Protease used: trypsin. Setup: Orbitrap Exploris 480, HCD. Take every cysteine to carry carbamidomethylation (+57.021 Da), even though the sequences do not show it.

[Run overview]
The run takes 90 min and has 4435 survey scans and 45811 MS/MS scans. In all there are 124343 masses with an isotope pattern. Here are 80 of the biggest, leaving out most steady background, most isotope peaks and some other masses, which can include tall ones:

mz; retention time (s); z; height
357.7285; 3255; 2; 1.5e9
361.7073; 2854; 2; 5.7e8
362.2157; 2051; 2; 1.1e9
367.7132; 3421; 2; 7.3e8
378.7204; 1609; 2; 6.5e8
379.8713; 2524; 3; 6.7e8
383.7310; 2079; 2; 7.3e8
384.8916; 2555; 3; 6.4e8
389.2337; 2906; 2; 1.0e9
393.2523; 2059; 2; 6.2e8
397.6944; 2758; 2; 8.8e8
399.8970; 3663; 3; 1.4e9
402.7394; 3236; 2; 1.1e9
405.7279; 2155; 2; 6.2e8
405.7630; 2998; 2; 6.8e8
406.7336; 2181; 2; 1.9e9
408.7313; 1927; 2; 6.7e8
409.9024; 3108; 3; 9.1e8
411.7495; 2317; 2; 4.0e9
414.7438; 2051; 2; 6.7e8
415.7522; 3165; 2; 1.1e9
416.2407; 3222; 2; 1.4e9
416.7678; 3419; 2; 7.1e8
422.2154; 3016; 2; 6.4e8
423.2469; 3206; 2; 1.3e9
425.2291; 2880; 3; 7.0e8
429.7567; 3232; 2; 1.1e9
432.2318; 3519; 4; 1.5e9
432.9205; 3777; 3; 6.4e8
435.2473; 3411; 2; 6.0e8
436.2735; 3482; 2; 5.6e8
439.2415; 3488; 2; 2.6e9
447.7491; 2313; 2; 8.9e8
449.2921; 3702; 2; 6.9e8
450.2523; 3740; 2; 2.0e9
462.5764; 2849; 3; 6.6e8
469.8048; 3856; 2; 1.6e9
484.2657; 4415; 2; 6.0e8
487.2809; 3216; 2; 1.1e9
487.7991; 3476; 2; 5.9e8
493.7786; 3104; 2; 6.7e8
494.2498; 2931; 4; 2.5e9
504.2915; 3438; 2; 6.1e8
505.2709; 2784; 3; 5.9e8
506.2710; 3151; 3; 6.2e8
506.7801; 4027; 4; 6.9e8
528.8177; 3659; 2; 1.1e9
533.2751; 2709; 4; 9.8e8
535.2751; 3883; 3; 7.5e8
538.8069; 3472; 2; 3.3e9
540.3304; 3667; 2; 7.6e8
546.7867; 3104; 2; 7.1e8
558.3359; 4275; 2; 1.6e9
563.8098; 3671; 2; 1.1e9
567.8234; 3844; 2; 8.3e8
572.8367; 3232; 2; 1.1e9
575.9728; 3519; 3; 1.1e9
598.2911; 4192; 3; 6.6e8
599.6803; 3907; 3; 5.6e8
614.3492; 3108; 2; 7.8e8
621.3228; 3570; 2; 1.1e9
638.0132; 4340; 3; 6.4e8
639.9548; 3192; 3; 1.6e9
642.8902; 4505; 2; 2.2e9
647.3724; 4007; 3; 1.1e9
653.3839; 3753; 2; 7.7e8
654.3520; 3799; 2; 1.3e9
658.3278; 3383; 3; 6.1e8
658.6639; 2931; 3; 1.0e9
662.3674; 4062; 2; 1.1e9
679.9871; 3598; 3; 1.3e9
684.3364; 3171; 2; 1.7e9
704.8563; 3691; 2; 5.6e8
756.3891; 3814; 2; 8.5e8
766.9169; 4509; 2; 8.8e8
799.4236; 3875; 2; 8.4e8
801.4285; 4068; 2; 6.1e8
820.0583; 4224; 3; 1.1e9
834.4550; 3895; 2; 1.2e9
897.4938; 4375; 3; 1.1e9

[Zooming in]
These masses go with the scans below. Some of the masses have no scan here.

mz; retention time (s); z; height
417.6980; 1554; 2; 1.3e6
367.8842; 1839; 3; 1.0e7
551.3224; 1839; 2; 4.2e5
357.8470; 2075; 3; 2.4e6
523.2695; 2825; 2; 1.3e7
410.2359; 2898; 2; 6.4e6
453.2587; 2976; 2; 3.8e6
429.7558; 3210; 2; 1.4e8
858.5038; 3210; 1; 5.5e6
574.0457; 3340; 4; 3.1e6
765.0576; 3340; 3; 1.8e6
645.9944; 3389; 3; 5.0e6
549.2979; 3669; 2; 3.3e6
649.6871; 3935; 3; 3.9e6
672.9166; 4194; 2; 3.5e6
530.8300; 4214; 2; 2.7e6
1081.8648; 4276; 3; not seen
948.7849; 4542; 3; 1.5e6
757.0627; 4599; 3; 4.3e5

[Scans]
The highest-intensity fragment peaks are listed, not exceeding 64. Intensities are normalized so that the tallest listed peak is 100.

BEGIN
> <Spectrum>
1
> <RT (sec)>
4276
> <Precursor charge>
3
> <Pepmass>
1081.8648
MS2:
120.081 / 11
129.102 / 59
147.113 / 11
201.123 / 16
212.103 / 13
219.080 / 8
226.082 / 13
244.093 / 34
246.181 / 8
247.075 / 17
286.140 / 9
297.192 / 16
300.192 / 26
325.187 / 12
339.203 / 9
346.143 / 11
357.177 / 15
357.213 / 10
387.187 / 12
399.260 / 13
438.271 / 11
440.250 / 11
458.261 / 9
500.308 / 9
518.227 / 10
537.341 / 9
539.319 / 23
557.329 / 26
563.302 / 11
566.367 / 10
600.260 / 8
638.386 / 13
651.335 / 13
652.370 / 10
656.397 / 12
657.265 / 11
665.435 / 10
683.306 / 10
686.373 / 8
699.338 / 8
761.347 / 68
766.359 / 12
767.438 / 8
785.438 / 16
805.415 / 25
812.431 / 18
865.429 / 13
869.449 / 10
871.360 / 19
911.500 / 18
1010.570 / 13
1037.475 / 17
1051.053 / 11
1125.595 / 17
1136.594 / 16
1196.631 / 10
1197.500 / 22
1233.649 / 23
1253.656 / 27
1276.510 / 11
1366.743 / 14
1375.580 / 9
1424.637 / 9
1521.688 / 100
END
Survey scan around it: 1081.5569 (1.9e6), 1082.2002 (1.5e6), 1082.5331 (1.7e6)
Peak identities:
147.113,y1 +K
246.181,y2 +V
651.335,y5 +FEE
766.359,y6 +D
865.429,y7 +V
1037.475,y9 +GD
1197.500,y10 +C
1424.637,y13 +GGI
1521.688,y14 +P
761.347,y14++
247.075,b2 +DM
346.143,b3 +V
812.431,b8
911.500,b9 +V
1010.570,b10 +V
1125.595,b11 +D
563.302,b11++
1196.631,b12 +A
1253.656,b13 +G
1366.743,b14 +I
805.415,b16++ +NE
129.102,y1-H2O
357.213,y3-H2O
219.080,a2
212.103,internal PGG
226.082,internal NE-H2O
244.093,internal NE
286.140,internal VDA
325.187,internal IPGG
339.203,internal PGAI
357.177,internal INE
438.271,internal PGAIV
537.341,internal PGAIVV
120.081,immonium F
Hits:
- DMVKPGAIVVDAGINEIPGGICGDVDFEEVK: secure

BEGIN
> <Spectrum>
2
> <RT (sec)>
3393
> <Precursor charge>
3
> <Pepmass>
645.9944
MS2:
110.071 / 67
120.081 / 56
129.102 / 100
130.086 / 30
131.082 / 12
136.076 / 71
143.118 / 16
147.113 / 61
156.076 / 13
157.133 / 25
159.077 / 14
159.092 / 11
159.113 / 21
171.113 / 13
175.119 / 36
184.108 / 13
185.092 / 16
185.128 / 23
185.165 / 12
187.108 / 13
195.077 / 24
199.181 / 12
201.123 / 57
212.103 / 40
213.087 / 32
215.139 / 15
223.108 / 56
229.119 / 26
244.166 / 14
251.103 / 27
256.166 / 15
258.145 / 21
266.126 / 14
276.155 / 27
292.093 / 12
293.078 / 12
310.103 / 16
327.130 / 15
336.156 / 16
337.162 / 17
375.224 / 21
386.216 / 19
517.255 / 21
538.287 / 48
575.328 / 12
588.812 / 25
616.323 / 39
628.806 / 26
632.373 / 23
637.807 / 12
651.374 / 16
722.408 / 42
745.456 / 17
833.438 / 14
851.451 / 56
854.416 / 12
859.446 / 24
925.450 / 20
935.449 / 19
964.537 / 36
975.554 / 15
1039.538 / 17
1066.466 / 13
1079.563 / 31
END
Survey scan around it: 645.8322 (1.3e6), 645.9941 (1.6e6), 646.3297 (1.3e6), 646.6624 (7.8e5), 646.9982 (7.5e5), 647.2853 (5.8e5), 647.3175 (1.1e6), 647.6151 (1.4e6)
Peak identities:
175.119,y1 +R
386.216,y3 +PN
517.255,y4 +M
616.323,y5 +V
859.446,y8 +GSV
229.119,b2 +DI
201.123,a2
110.071,immonium H
Hits:
- DILGEHVNQAGSVVMPNR: probable

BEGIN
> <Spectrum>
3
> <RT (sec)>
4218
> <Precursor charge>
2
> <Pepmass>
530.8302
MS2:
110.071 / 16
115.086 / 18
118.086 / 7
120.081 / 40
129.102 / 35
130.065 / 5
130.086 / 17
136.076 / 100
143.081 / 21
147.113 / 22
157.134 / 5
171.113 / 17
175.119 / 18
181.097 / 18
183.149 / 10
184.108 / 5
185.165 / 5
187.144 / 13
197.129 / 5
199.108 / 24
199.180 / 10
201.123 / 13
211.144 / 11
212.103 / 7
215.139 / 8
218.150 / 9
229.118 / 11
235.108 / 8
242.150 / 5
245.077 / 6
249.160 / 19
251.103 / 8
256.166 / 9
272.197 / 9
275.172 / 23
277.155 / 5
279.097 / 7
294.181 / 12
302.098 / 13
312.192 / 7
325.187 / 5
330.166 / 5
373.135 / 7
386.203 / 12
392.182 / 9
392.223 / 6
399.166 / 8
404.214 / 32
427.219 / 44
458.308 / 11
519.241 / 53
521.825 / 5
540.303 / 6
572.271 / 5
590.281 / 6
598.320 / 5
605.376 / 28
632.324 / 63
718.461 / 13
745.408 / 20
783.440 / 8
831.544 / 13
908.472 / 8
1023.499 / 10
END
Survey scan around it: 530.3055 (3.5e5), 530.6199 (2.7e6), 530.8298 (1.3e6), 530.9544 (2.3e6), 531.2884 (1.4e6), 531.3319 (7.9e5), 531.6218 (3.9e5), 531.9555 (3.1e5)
Peak identities:
175.119,y1 +R
458.308,y4 +GLI
605.376,y5 +F
718.461,y6 +I
831.544,y7 +L
212.103,b2-H2O
325.187,b3-H2O
521.825,precursor-H2O++
120.081,immonium F
Hits:
- QTLIFGLIR: probable

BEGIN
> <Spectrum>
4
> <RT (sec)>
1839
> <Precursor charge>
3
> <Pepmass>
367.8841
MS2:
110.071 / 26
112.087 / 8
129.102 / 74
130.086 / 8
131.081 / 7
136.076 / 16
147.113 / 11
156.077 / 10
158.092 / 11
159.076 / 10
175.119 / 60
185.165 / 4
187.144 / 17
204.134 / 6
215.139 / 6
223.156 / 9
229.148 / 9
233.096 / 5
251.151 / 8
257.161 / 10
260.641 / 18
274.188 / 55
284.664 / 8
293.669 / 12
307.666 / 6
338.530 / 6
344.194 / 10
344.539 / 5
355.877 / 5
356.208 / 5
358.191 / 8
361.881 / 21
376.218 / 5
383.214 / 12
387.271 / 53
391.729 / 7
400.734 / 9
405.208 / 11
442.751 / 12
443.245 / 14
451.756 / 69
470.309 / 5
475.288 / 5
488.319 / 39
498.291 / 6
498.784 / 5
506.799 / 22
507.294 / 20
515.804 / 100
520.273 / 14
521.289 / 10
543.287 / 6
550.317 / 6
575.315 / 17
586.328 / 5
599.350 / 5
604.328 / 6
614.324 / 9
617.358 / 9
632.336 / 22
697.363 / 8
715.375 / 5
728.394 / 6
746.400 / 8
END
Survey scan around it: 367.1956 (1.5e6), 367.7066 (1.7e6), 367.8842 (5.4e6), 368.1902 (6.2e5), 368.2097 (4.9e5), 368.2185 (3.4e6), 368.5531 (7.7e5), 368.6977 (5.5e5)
Peak identities:
175.119,y1 +R
274.188,y2 +V
387.271,y3 +L
488.319,y4 +T
617.358,y5 +E
746.400,y6 +E
451.756,y7++ +R
515.804,y8++ +K
614.324,b5
307.666,b5++
715.375,b6 +T
358.191,b6++
158.092,y1-NH3
257.161,y2-NH3
470.309,y4-H2O
599.350,y5-H2O
728.394,y6-H2O
442.751,y7-H2O++
443.245,y7-NH3++
506.799,y8-H2O++
507.294,y8-NH3++
697.363,b6-H2O
586.328,a5
361.881,precursor-H2O+++
187.144,internal TL-CO
215.139,internal TL
543.287,internal KREE
112.087,immonium R-NH3
Hits:
- AKREETLVR: secure

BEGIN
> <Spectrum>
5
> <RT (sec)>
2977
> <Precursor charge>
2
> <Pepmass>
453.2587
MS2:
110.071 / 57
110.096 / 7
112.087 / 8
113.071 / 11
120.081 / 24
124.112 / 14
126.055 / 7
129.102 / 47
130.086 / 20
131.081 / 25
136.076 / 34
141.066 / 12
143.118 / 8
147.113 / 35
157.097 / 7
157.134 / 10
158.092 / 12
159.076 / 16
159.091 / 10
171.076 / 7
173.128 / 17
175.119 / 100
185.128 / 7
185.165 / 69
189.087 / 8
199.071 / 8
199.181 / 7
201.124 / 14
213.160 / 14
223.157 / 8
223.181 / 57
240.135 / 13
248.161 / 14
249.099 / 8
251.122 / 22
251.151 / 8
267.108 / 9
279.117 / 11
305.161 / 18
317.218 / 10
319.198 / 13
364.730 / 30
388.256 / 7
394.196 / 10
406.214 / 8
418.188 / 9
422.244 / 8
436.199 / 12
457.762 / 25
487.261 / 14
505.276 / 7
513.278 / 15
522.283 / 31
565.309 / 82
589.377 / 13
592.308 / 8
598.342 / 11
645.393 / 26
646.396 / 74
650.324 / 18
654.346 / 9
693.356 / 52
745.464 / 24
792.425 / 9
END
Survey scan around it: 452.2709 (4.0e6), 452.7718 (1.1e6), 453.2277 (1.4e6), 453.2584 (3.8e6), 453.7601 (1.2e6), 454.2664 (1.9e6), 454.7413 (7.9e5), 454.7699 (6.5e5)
Peak identities:
147.113,y1 +K
248.161,y2 +T
319.198,y3 +A
505.276,y4 +W
592.308,y5 +S
693.356,y6 +T
792.425,y7 +V
213.160,b2 +LV
129.102,y1-H2O
130.086,y1-NH3
487.261,y4-H2O
185.165,a2
159.091,immonium W
Hits:
- LVTSWATK: secure

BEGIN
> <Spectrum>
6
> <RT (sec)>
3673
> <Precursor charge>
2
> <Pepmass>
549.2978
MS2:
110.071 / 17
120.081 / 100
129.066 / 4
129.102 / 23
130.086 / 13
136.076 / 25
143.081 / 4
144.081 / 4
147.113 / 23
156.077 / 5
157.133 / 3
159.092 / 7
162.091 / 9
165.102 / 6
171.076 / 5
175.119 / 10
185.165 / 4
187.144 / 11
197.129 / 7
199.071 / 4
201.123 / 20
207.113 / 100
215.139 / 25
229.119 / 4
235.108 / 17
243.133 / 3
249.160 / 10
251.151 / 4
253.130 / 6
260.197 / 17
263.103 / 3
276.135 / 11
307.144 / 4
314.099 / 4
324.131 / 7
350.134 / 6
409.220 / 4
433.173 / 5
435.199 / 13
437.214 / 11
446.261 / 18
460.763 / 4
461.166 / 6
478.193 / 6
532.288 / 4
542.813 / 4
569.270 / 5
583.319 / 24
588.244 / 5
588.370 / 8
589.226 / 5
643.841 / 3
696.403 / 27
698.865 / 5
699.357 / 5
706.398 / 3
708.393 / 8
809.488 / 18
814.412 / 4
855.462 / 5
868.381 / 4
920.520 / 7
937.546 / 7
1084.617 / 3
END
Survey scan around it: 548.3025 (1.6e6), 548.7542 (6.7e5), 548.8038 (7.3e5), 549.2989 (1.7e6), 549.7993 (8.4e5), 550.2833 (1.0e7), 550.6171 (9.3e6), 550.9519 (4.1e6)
Peak identities:
147.113,y1 +K
260.197,y2 +I
708.393,y6
855.462,y7 +F
243.133,b2 +EI
129.102,y1-H2O
130.086,y1-NH3
215.139,a2
350.134,internal GYE
120.081,immonium F
136.076,immonium Y
Hits:
- EIFGYEVIK: uncertain
Further peaks fit a co-eluting peptide: SFQSDFQILHGEIK, 3+, precursor 550.28. Ions: b2 235.108, y4 446.261, y5 583.319, y6 696.403, y7 809.488, y8 937.546, y9 1084.617

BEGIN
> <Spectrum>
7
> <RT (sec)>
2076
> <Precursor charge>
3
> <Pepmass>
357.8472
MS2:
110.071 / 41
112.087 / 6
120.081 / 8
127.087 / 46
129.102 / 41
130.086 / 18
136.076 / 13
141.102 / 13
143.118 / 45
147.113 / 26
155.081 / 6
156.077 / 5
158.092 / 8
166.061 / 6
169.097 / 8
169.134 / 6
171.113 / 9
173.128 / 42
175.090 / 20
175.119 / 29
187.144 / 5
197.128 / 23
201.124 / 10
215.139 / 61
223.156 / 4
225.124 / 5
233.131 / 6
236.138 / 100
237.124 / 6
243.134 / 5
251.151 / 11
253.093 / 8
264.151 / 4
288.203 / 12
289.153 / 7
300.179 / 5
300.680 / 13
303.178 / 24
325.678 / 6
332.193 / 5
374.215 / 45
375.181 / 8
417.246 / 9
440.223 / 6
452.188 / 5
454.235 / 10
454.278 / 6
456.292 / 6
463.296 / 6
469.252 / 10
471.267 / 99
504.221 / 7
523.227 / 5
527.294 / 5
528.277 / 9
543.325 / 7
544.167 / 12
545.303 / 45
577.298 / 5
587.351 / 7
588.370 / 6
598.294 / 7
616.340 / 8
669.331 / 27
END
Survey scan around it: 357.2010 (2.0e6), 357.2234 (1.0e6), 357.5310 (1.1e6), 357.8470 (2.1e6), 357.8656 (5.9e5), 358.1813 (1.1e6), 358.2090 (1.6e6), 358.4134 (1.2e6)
Peak identities:
147.113,y1 +K
332.193,y3 +NA
469.252,y4 +H
598.294,y5 +E
669.331,y6 +A
129.102,y1-H2O
130.086,y1-NH3
201.124,y2-NH3
175.090,a2
110.071,immonium H
Hits:
- AMSLAEHNAK: secure

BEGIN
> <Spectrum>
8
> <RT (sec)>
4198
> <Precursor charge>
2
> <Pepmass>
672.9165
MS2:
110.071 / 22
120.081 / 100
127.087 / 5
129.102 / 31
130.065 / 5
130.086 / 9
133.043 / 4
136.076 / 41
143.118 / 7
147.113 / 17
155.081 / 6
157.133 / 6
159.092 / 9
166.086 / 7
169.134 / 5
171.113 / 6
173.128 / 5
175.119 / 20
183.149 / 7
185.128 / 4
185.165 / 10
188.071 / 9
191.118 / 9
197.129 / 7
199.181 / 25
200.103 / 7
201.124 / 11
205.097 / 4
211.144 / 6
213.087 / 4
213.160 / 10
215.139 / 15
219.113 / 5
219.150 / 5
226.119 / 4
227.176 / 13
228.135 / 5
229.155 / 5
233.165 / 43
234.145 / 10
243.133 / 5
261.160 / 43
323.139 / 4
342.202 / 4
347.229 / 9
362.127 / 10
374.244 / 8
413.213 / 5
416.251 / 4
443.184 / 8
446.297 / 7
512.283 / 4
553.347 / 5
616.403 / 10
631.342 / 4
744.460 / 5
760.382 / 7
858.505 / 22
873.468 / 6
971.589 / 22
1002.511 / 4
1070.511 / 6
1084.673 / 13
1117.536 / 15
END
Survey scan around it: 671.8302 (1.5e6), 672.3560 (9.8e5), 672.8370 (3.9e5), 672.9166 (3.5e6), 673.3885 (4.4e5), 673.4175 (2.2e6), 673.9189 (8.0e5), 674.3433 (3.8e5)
Peak identities:
147.113,y1 +K
234.145,y2 +S
347.229,y3 +L
446.297,y4 +V
616.403,y6 +GL
744.460,y7 +Q
858.505,y8 +N
971.589,y9 +L
1084.673,y10 +I
261.160,b2 +FL
374.244,b3 +I
129.102,y1-H2O
130.086,y1-NH3
233.165,a2
143.118,internal GL-CO
171.113,internal GL
173.128,internal LS-CO
185.165,internal LV-CO
199.181,internal LI-CO
201.124,internal LS
213.160,internal LV
227.176,internal LI
228.135,internal LN
413.213,internal LNQG
120.081,immonium F
Hits:
- FLILNQGLVLSK: secure

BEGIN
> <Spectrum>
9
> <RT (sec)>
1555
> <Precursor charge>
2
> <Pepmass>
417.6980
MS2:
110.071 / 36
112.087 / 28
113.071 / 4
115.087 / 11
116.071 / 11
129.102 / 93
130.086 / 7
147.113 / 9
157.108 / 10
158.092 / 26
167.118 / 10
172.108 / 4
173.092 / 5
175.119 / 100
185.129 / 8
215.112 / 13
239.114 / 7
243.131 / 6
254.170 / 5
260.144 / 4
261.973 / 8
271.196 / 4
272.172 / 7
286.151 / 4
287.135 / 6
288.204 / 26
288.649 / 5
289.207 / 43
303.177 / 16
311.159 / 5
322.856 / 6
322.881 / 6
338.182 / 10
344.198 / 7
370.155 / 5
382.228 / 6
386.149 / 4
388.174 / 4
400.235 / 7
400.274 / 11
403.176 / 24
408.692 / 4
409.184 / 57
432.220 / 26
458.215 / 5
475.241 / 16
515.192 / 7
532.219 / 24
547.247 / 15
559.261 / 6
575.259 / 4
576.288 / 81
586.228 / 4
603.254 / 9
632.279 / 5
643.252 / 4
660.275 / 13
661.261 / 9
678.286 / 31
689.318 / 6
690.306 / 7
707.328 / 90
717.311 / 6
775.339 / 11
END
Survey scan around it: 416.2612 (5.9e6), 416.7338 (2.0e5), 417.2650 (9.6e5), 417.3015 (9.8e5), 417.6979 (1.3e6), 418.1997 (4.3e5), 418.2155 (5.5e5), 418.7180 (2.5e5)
Peak identities:
175.119,y1 +R
303.177,y3 +AG
432.220,y4 +E
547.247,y5 +D
678.286,y6 +M
403.176,b3 +RMD
532.219,b4 +E
603.254,b5 +A
660.275,b6 +G
157.108,y1-H2O
158.092,y1-NH3
215.112,y2-NH3
286.151,y3-NH3
661.261,y6-NH3
386.149,b3-NH3
515.192,b4-NH3
586.228,b5-NH3
643.252,b6-NH3
575.259,a5
632.279,a6
408.692,precursor-H2O++
409.184,precursor-NH3++
112.087,immonium R-NH3
Hits:
- RMDEAGR: secure

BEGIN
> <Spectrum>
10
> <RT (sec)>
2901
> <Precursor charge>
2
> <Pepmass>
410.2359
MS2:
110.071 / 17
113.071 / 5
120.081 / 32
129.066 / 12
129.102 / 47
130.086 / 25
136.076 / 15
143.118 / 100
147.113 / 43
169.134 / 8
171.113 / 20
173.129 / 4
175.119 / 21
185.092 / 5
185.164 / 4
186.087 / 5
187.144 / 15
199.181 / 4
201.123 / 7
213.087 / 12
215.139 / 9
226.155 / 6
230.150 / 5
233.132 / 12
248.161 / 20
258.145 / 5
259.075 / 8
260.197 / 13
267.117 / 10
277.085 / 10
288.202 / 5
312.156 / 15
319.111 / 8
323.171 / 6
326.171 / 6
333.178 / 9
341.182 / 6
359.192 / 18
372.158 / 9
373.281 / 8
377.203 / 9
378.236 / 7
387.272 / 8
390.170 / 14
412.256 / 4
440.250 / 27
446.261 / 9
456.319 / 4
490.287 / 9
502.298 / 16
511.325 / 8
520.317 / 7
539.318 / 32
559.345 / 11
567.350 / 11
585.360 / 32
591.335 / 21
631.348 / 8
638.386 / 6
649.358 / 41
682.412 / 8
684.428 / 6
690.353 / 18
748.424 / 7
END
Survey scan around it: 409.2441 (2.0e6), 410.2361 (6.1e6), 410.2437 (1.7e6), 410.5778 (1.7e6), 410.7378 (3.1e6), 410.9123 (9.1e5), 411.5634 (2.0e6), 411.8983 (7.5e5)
Peak identities:
147.113,y1 +K
260.197,y2 +L
373.281,y3 +L
520.317,y4 +M(+15.99)
649.358,y5 +E
748.424,y6 +V
171.113,b2 +AV
129.102,y1-H2O
130.086,y1-NH3
456.319,y4-CH4SO
585.360,y5-CH4SO
631.348,y5-H2O
684.428,y6-CH4SO
143.118,a2
378.236,precursor-CH4SO++
372.158,internal EM(+15.99)L-H2O
390.170,internal EM(+15.99)L
Hits:
- AVEM(+15.99)LLK: secure
Further peaks fit a co-eluting peptide: KPDVVVTIETK, 3+, precursor 410.24. Ions: b2 226.155, y2 248.161, b3 341.182, y3 377.203, b4 440.250, y4 490.287, b5 539.318, y5 591.335, b6 638.386

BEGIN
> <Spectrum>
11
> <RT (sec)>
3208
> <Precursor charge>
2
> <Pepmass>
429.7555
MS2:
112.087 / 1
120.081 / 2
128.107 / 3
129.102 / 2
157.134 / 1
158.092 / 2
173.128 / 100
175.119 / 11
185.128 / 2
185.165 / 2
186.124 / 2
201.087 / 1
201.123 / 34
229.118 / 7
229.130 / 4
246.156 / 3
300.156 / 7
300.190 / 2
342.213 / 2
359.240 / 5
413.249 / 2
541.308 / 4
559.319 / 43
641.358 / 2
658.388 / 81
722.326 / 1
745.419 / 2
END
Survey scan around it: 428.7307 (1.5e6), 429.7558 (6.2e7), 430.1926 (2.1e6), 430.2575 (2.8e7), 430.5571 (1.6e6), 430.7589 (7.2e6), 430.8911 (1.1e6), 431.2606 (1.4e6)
Peak identities:
175.119,y1 +R
246.156,y2 +A
359.240,y3 +L
559.319,y5 +EA
658.388,y6 +V
201.123,b2 +SI
300.190,b3 +V
158.092,y1-NH3
229.130,y2-NH3
342.213,y3-NH3
413.249,y4-NH3
541.308,y5-H2O
641.358,y6-NH3
173.128,a2
157.134,internal AL-CO
185.128,internal AL
201.087,internal EA
229.118,internal VE
300.156,internal VEA
112.087,immonium R-NH3
Hits:
- SIVEALAR: probable

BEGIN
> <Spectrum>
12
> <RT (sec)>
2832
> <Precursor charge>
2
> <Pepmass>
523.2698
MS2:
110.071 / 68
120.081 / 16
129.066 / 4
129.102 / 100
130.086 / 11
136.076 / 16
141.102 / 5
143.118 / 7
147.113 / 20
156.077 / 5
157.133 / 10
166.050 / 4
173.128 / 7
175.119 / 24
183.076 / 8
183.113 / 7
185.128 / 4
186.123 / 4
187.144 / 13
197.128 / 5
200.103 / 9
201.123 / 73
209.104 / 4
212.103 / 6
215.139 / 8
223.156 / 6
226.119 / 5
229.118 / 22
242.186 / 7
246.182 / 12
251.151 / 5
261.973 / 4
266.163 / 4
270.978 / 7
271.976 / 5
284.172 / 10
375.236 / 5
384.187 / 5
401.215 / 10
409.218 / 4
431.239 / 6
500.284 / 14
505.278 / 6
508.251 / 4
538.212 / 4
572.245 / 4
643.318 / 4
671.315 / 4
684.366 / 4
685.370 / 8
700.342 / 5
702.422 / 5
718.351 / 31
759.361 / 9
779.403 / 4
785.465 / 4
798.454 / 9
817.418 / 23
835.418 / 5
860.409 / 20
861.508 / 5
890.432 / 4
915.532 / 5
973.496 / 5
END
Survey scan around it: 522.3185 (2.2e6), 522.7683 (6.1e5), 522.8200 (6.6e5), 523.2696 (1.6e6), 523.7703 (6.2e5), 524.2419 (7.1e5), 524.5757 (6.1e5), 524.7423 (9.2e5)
Peak identities:
147.113,y1 +K
284.172,y2 +H
431.239,y3 +F
718.351,y6 +GTE
817.418,y7 +V
409.218,y7++
229.118,b2 +DI
129.102,y1-H2O
130.086,y1-NH3
266.163,y2-H2O
643.318,y5-H2O
700.342,y6-H2O
201.123,a2
110.071,immonium H
120.081,immonium F
Hits:
- DIVGTEFHK: secure

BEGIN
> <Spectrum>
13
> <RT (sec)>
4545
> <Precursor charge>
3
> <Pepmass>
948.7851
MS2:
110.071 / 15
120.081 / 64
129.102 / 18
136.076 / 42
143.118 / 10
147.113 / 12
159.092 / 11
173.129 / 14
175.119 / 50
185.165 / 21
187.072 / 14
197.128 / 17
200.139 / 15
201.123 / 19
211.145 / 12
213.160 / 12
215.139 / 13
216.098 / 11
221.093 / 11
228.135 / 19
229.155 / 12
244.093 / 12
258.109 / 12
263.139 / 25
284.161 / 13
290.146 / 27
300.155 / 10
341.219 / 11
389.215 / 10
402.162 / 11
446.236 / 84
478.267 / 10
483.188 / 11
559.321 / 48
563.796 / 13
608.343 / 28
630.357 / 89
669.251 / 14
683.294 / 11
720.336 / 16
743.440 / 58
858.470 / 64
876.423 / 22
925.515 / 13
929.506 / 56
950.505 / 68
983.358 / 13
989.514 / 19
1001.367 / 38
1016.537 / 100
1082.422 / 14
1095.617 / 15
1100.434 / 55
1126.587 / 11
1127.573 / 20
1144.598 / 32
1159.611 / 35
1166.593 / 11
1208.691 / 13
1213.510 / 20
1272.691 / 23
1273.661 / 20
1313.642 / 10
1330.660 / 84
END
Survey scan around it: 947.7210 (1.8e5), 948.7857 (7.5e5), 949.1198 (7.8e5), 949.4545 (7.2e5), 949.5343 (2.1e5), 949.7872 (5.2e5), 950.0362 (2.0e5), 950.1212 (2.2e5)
Peak identities:
175.119,y1 +R
290.146,y2 +D
389.215,y3 +V
446.236,y4 +G
559.321,y5 +L
630.357,y6 +A
743.440,y7 +I
858.470,y8 +D
929.506,y9 +A
1016.537,y10 +S
1144.598,y11 +Q
1330.660,y13 +GE
221.093,b2 +YG
483.188,b4 +FD
669.251,b6 +AD
1001.367,b9 +TCA
1100.434,b10 +V
1213.510,b11 +L
1126.587,y11-H2O
1127.573,y11-NH3
563.796,y11-H2O++
1313.642,y13-NH3
983.358,b9-H2O
1082.422,b10-H2O
173.129,internal SI-CO
185.165,internal VL-CO
187.072,internal DA
197.128,internal LT-H2O
201.123,internal SI
213.160,internal VL
215.139,internal LT
216.098,internal QS
258.109,internal EQ
300.155,internal IGE
341.219,internal ALGV
402.162,internal GEQS
120.081,immonium F
136.076,immonium Y
Hits:
- YGFDADTCAVLTSIGEQSADIALGVDR: secure

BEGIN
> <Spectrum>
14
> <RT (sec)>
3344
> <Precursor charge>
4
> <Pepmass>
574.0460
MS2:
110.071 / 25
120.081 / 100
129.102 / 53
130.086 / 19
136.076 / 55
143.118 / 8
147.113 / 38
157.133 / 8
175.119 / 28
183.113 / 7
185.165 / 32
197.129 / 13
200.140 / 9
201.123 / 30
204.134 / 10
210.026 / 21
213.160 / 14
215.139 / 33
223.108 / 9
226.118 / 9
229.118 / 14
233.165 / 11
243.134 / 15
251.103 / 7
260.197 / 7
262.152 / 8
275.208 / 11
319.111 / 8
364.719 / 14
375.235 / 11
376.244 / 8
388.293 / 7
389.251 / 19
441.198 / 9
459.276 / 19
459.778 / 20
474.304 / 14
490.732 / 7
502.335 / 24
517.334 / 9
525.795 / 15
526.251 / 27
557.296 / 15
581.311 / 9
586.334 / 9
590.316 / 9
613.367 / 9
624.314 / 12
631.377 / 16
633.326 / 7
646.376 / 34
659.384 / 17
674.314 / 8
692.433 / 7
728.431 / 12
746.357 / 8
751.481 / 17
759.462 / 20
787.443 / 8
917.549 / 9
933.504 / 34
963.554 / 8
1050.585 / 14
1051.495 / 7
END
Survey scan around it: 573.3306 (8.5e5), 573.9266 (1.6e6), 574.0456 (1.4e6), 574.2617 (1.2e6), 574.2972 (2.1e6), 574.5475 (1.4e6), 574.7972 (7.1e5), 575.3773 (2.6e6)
Peak identities:
175.119,y1 +R
389.251,y3 +LT
502.335,y4 +I
631.377,y5 +E
728.431,y6 +P
364.719,y6++
441.198,b8++
490.732,b9++ +V
1051.495,b10 +A
526.251,b10++
613.367,y5-H2O
624.314,b12-H2O++
110.071,immonium H
120.081,immonium F
Hits:
- ASAHFEHTVAITENGPEILTR: probable

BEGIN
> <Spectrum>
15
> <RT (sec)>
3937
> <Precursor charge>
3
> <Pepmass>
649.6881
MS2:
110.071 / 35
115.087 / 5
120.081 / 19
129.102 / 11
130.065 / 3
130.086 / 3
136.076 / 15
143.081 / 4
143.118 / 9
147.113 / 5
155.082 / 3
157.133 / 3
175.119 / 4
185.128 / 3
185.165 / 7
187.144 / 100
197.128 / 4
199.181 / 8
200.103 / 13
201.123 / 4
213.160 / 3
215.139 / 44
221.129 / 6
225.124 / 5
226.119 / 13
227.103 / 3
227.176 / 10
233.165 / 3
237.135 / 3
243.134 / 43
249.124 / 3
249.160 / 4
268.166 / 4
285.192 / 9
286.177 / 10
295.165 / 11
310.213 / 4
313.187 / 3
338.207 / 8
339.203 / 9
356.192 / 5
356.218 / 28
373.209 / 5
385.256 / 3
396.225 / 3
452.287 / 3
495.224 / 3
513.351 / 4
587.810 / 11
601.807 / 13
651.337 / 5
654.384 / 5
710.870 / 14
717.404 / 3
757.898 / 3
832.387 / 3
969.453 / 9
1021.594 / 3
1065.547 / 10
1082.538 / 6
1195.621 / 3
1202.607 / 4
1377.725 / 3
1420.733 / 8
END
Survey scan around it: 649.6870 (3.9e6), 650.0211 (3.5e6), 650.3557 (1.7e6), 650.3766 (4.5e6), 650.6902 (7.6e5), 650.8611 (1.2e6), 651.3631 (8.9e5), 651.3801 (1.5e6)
Peak identities:
356.192,y3 +HVT
832.387,y7
969.453,y8 +H
1082.538,y9 +L
1195.621,y10 +I
1420.733,y12 +PQ
710.870,y12++
215.139,b2 +TL
286.177,b3 +A
201.123,y2-H2O
197.128,b2-H2O
268.166,b3-H2O
339.203,b4-H2O
396.225,b5-H2O
187.144,a2
115.087,internal AA-CO
143.081,internal AA
157.133,internal LA-CO
185.128,internal LA
199.181,internal IL-CO
200.103,internal AAG
226.119,internal PQ
227.176,internal IL
237.135,internal HV
313.187,internal LAAG
452.287,internal LPQI
717.404,internal PQILHQ
110.071,immonium H
120.081,immonium F
Hits:
- TLAAGLPQILHQSNFHVT: probable

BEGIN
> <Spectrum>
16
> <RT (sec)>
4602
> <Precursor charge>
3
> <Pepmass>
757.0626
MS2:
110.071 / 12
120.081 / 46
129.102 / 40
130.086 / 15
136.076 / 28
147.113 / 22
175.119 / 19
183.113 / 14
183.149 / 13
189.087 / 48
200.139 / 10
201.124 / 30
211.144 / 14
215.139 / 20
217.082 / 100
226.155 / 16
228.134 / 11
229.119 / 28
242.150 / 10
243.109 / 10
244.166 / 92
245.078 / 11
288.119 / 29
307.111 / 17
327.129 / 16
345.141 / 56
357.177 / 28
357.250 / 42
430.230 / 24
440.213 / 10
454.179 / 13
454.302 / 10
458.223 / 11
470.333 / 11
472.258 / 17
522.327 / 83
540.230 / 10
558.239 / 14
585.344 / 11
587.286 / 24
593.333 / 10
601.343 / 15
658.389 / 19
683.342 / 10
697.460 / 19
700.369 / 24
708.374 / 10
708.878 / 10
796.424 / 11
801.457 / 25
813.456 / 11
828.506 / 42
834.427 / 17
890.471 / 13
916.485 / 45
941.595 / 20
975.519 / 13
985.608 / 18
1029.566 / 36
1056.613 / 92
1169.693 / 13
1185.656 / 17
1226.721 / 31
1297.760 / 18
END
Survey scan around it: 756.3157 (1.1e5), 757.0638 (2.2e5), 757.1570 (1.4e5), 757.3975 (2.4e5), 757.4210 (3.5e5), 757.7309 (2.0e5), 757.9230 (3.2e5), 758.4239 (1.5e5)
Peak identities:
175.119,y1 +R
601.343,y5
801.457,y7 +SL
916.485,y8 +D
1029.566,y9 +L
558.239,b5
540.230,b5-H2O
215.139,a2
Hits:
- EIDEAIEVGGQVLDSLNQALR: probable

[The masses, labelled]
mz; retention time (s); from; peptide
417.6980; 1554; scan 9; RMDEAGR
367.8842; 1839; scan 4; AKREETLVR
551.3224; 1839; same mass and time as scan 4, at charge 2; AKREETLVR
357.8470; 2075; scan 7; AMSLAEHNAK
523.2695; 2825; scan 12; DIVGTEFHK
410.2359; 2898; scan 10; AVEM(+15.99)LLK
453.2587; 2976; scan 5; LVTSWATK
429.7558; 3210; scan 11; SIVEALAR
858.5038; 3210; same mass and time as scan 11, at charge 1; SIVEALAR
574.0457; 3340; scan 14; ASAHFEHTVAITENGPEILTR
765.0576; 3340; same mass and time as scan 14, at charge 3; ASAHFEHTVAITENGPEILTR
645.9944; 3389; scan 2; DILGEHVNQAGSVVMPNR
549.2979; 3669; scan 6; EIFGYEVIK (uncertain)
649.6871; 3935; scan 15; TLAAGLPQILHQSNFHVT
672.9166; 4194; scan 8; FLILNQGLVLSK
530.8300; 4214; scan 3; QTLIFGLIR
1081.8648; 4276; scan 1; DMVKPGAIVVDAGINEIPGGICGDVDFEEVK
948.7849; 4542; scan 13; YGFDADTCAVLTSIGEQSADIALGVDR
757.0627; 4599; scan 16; EIDEAIEVGGQVLDSLNQALR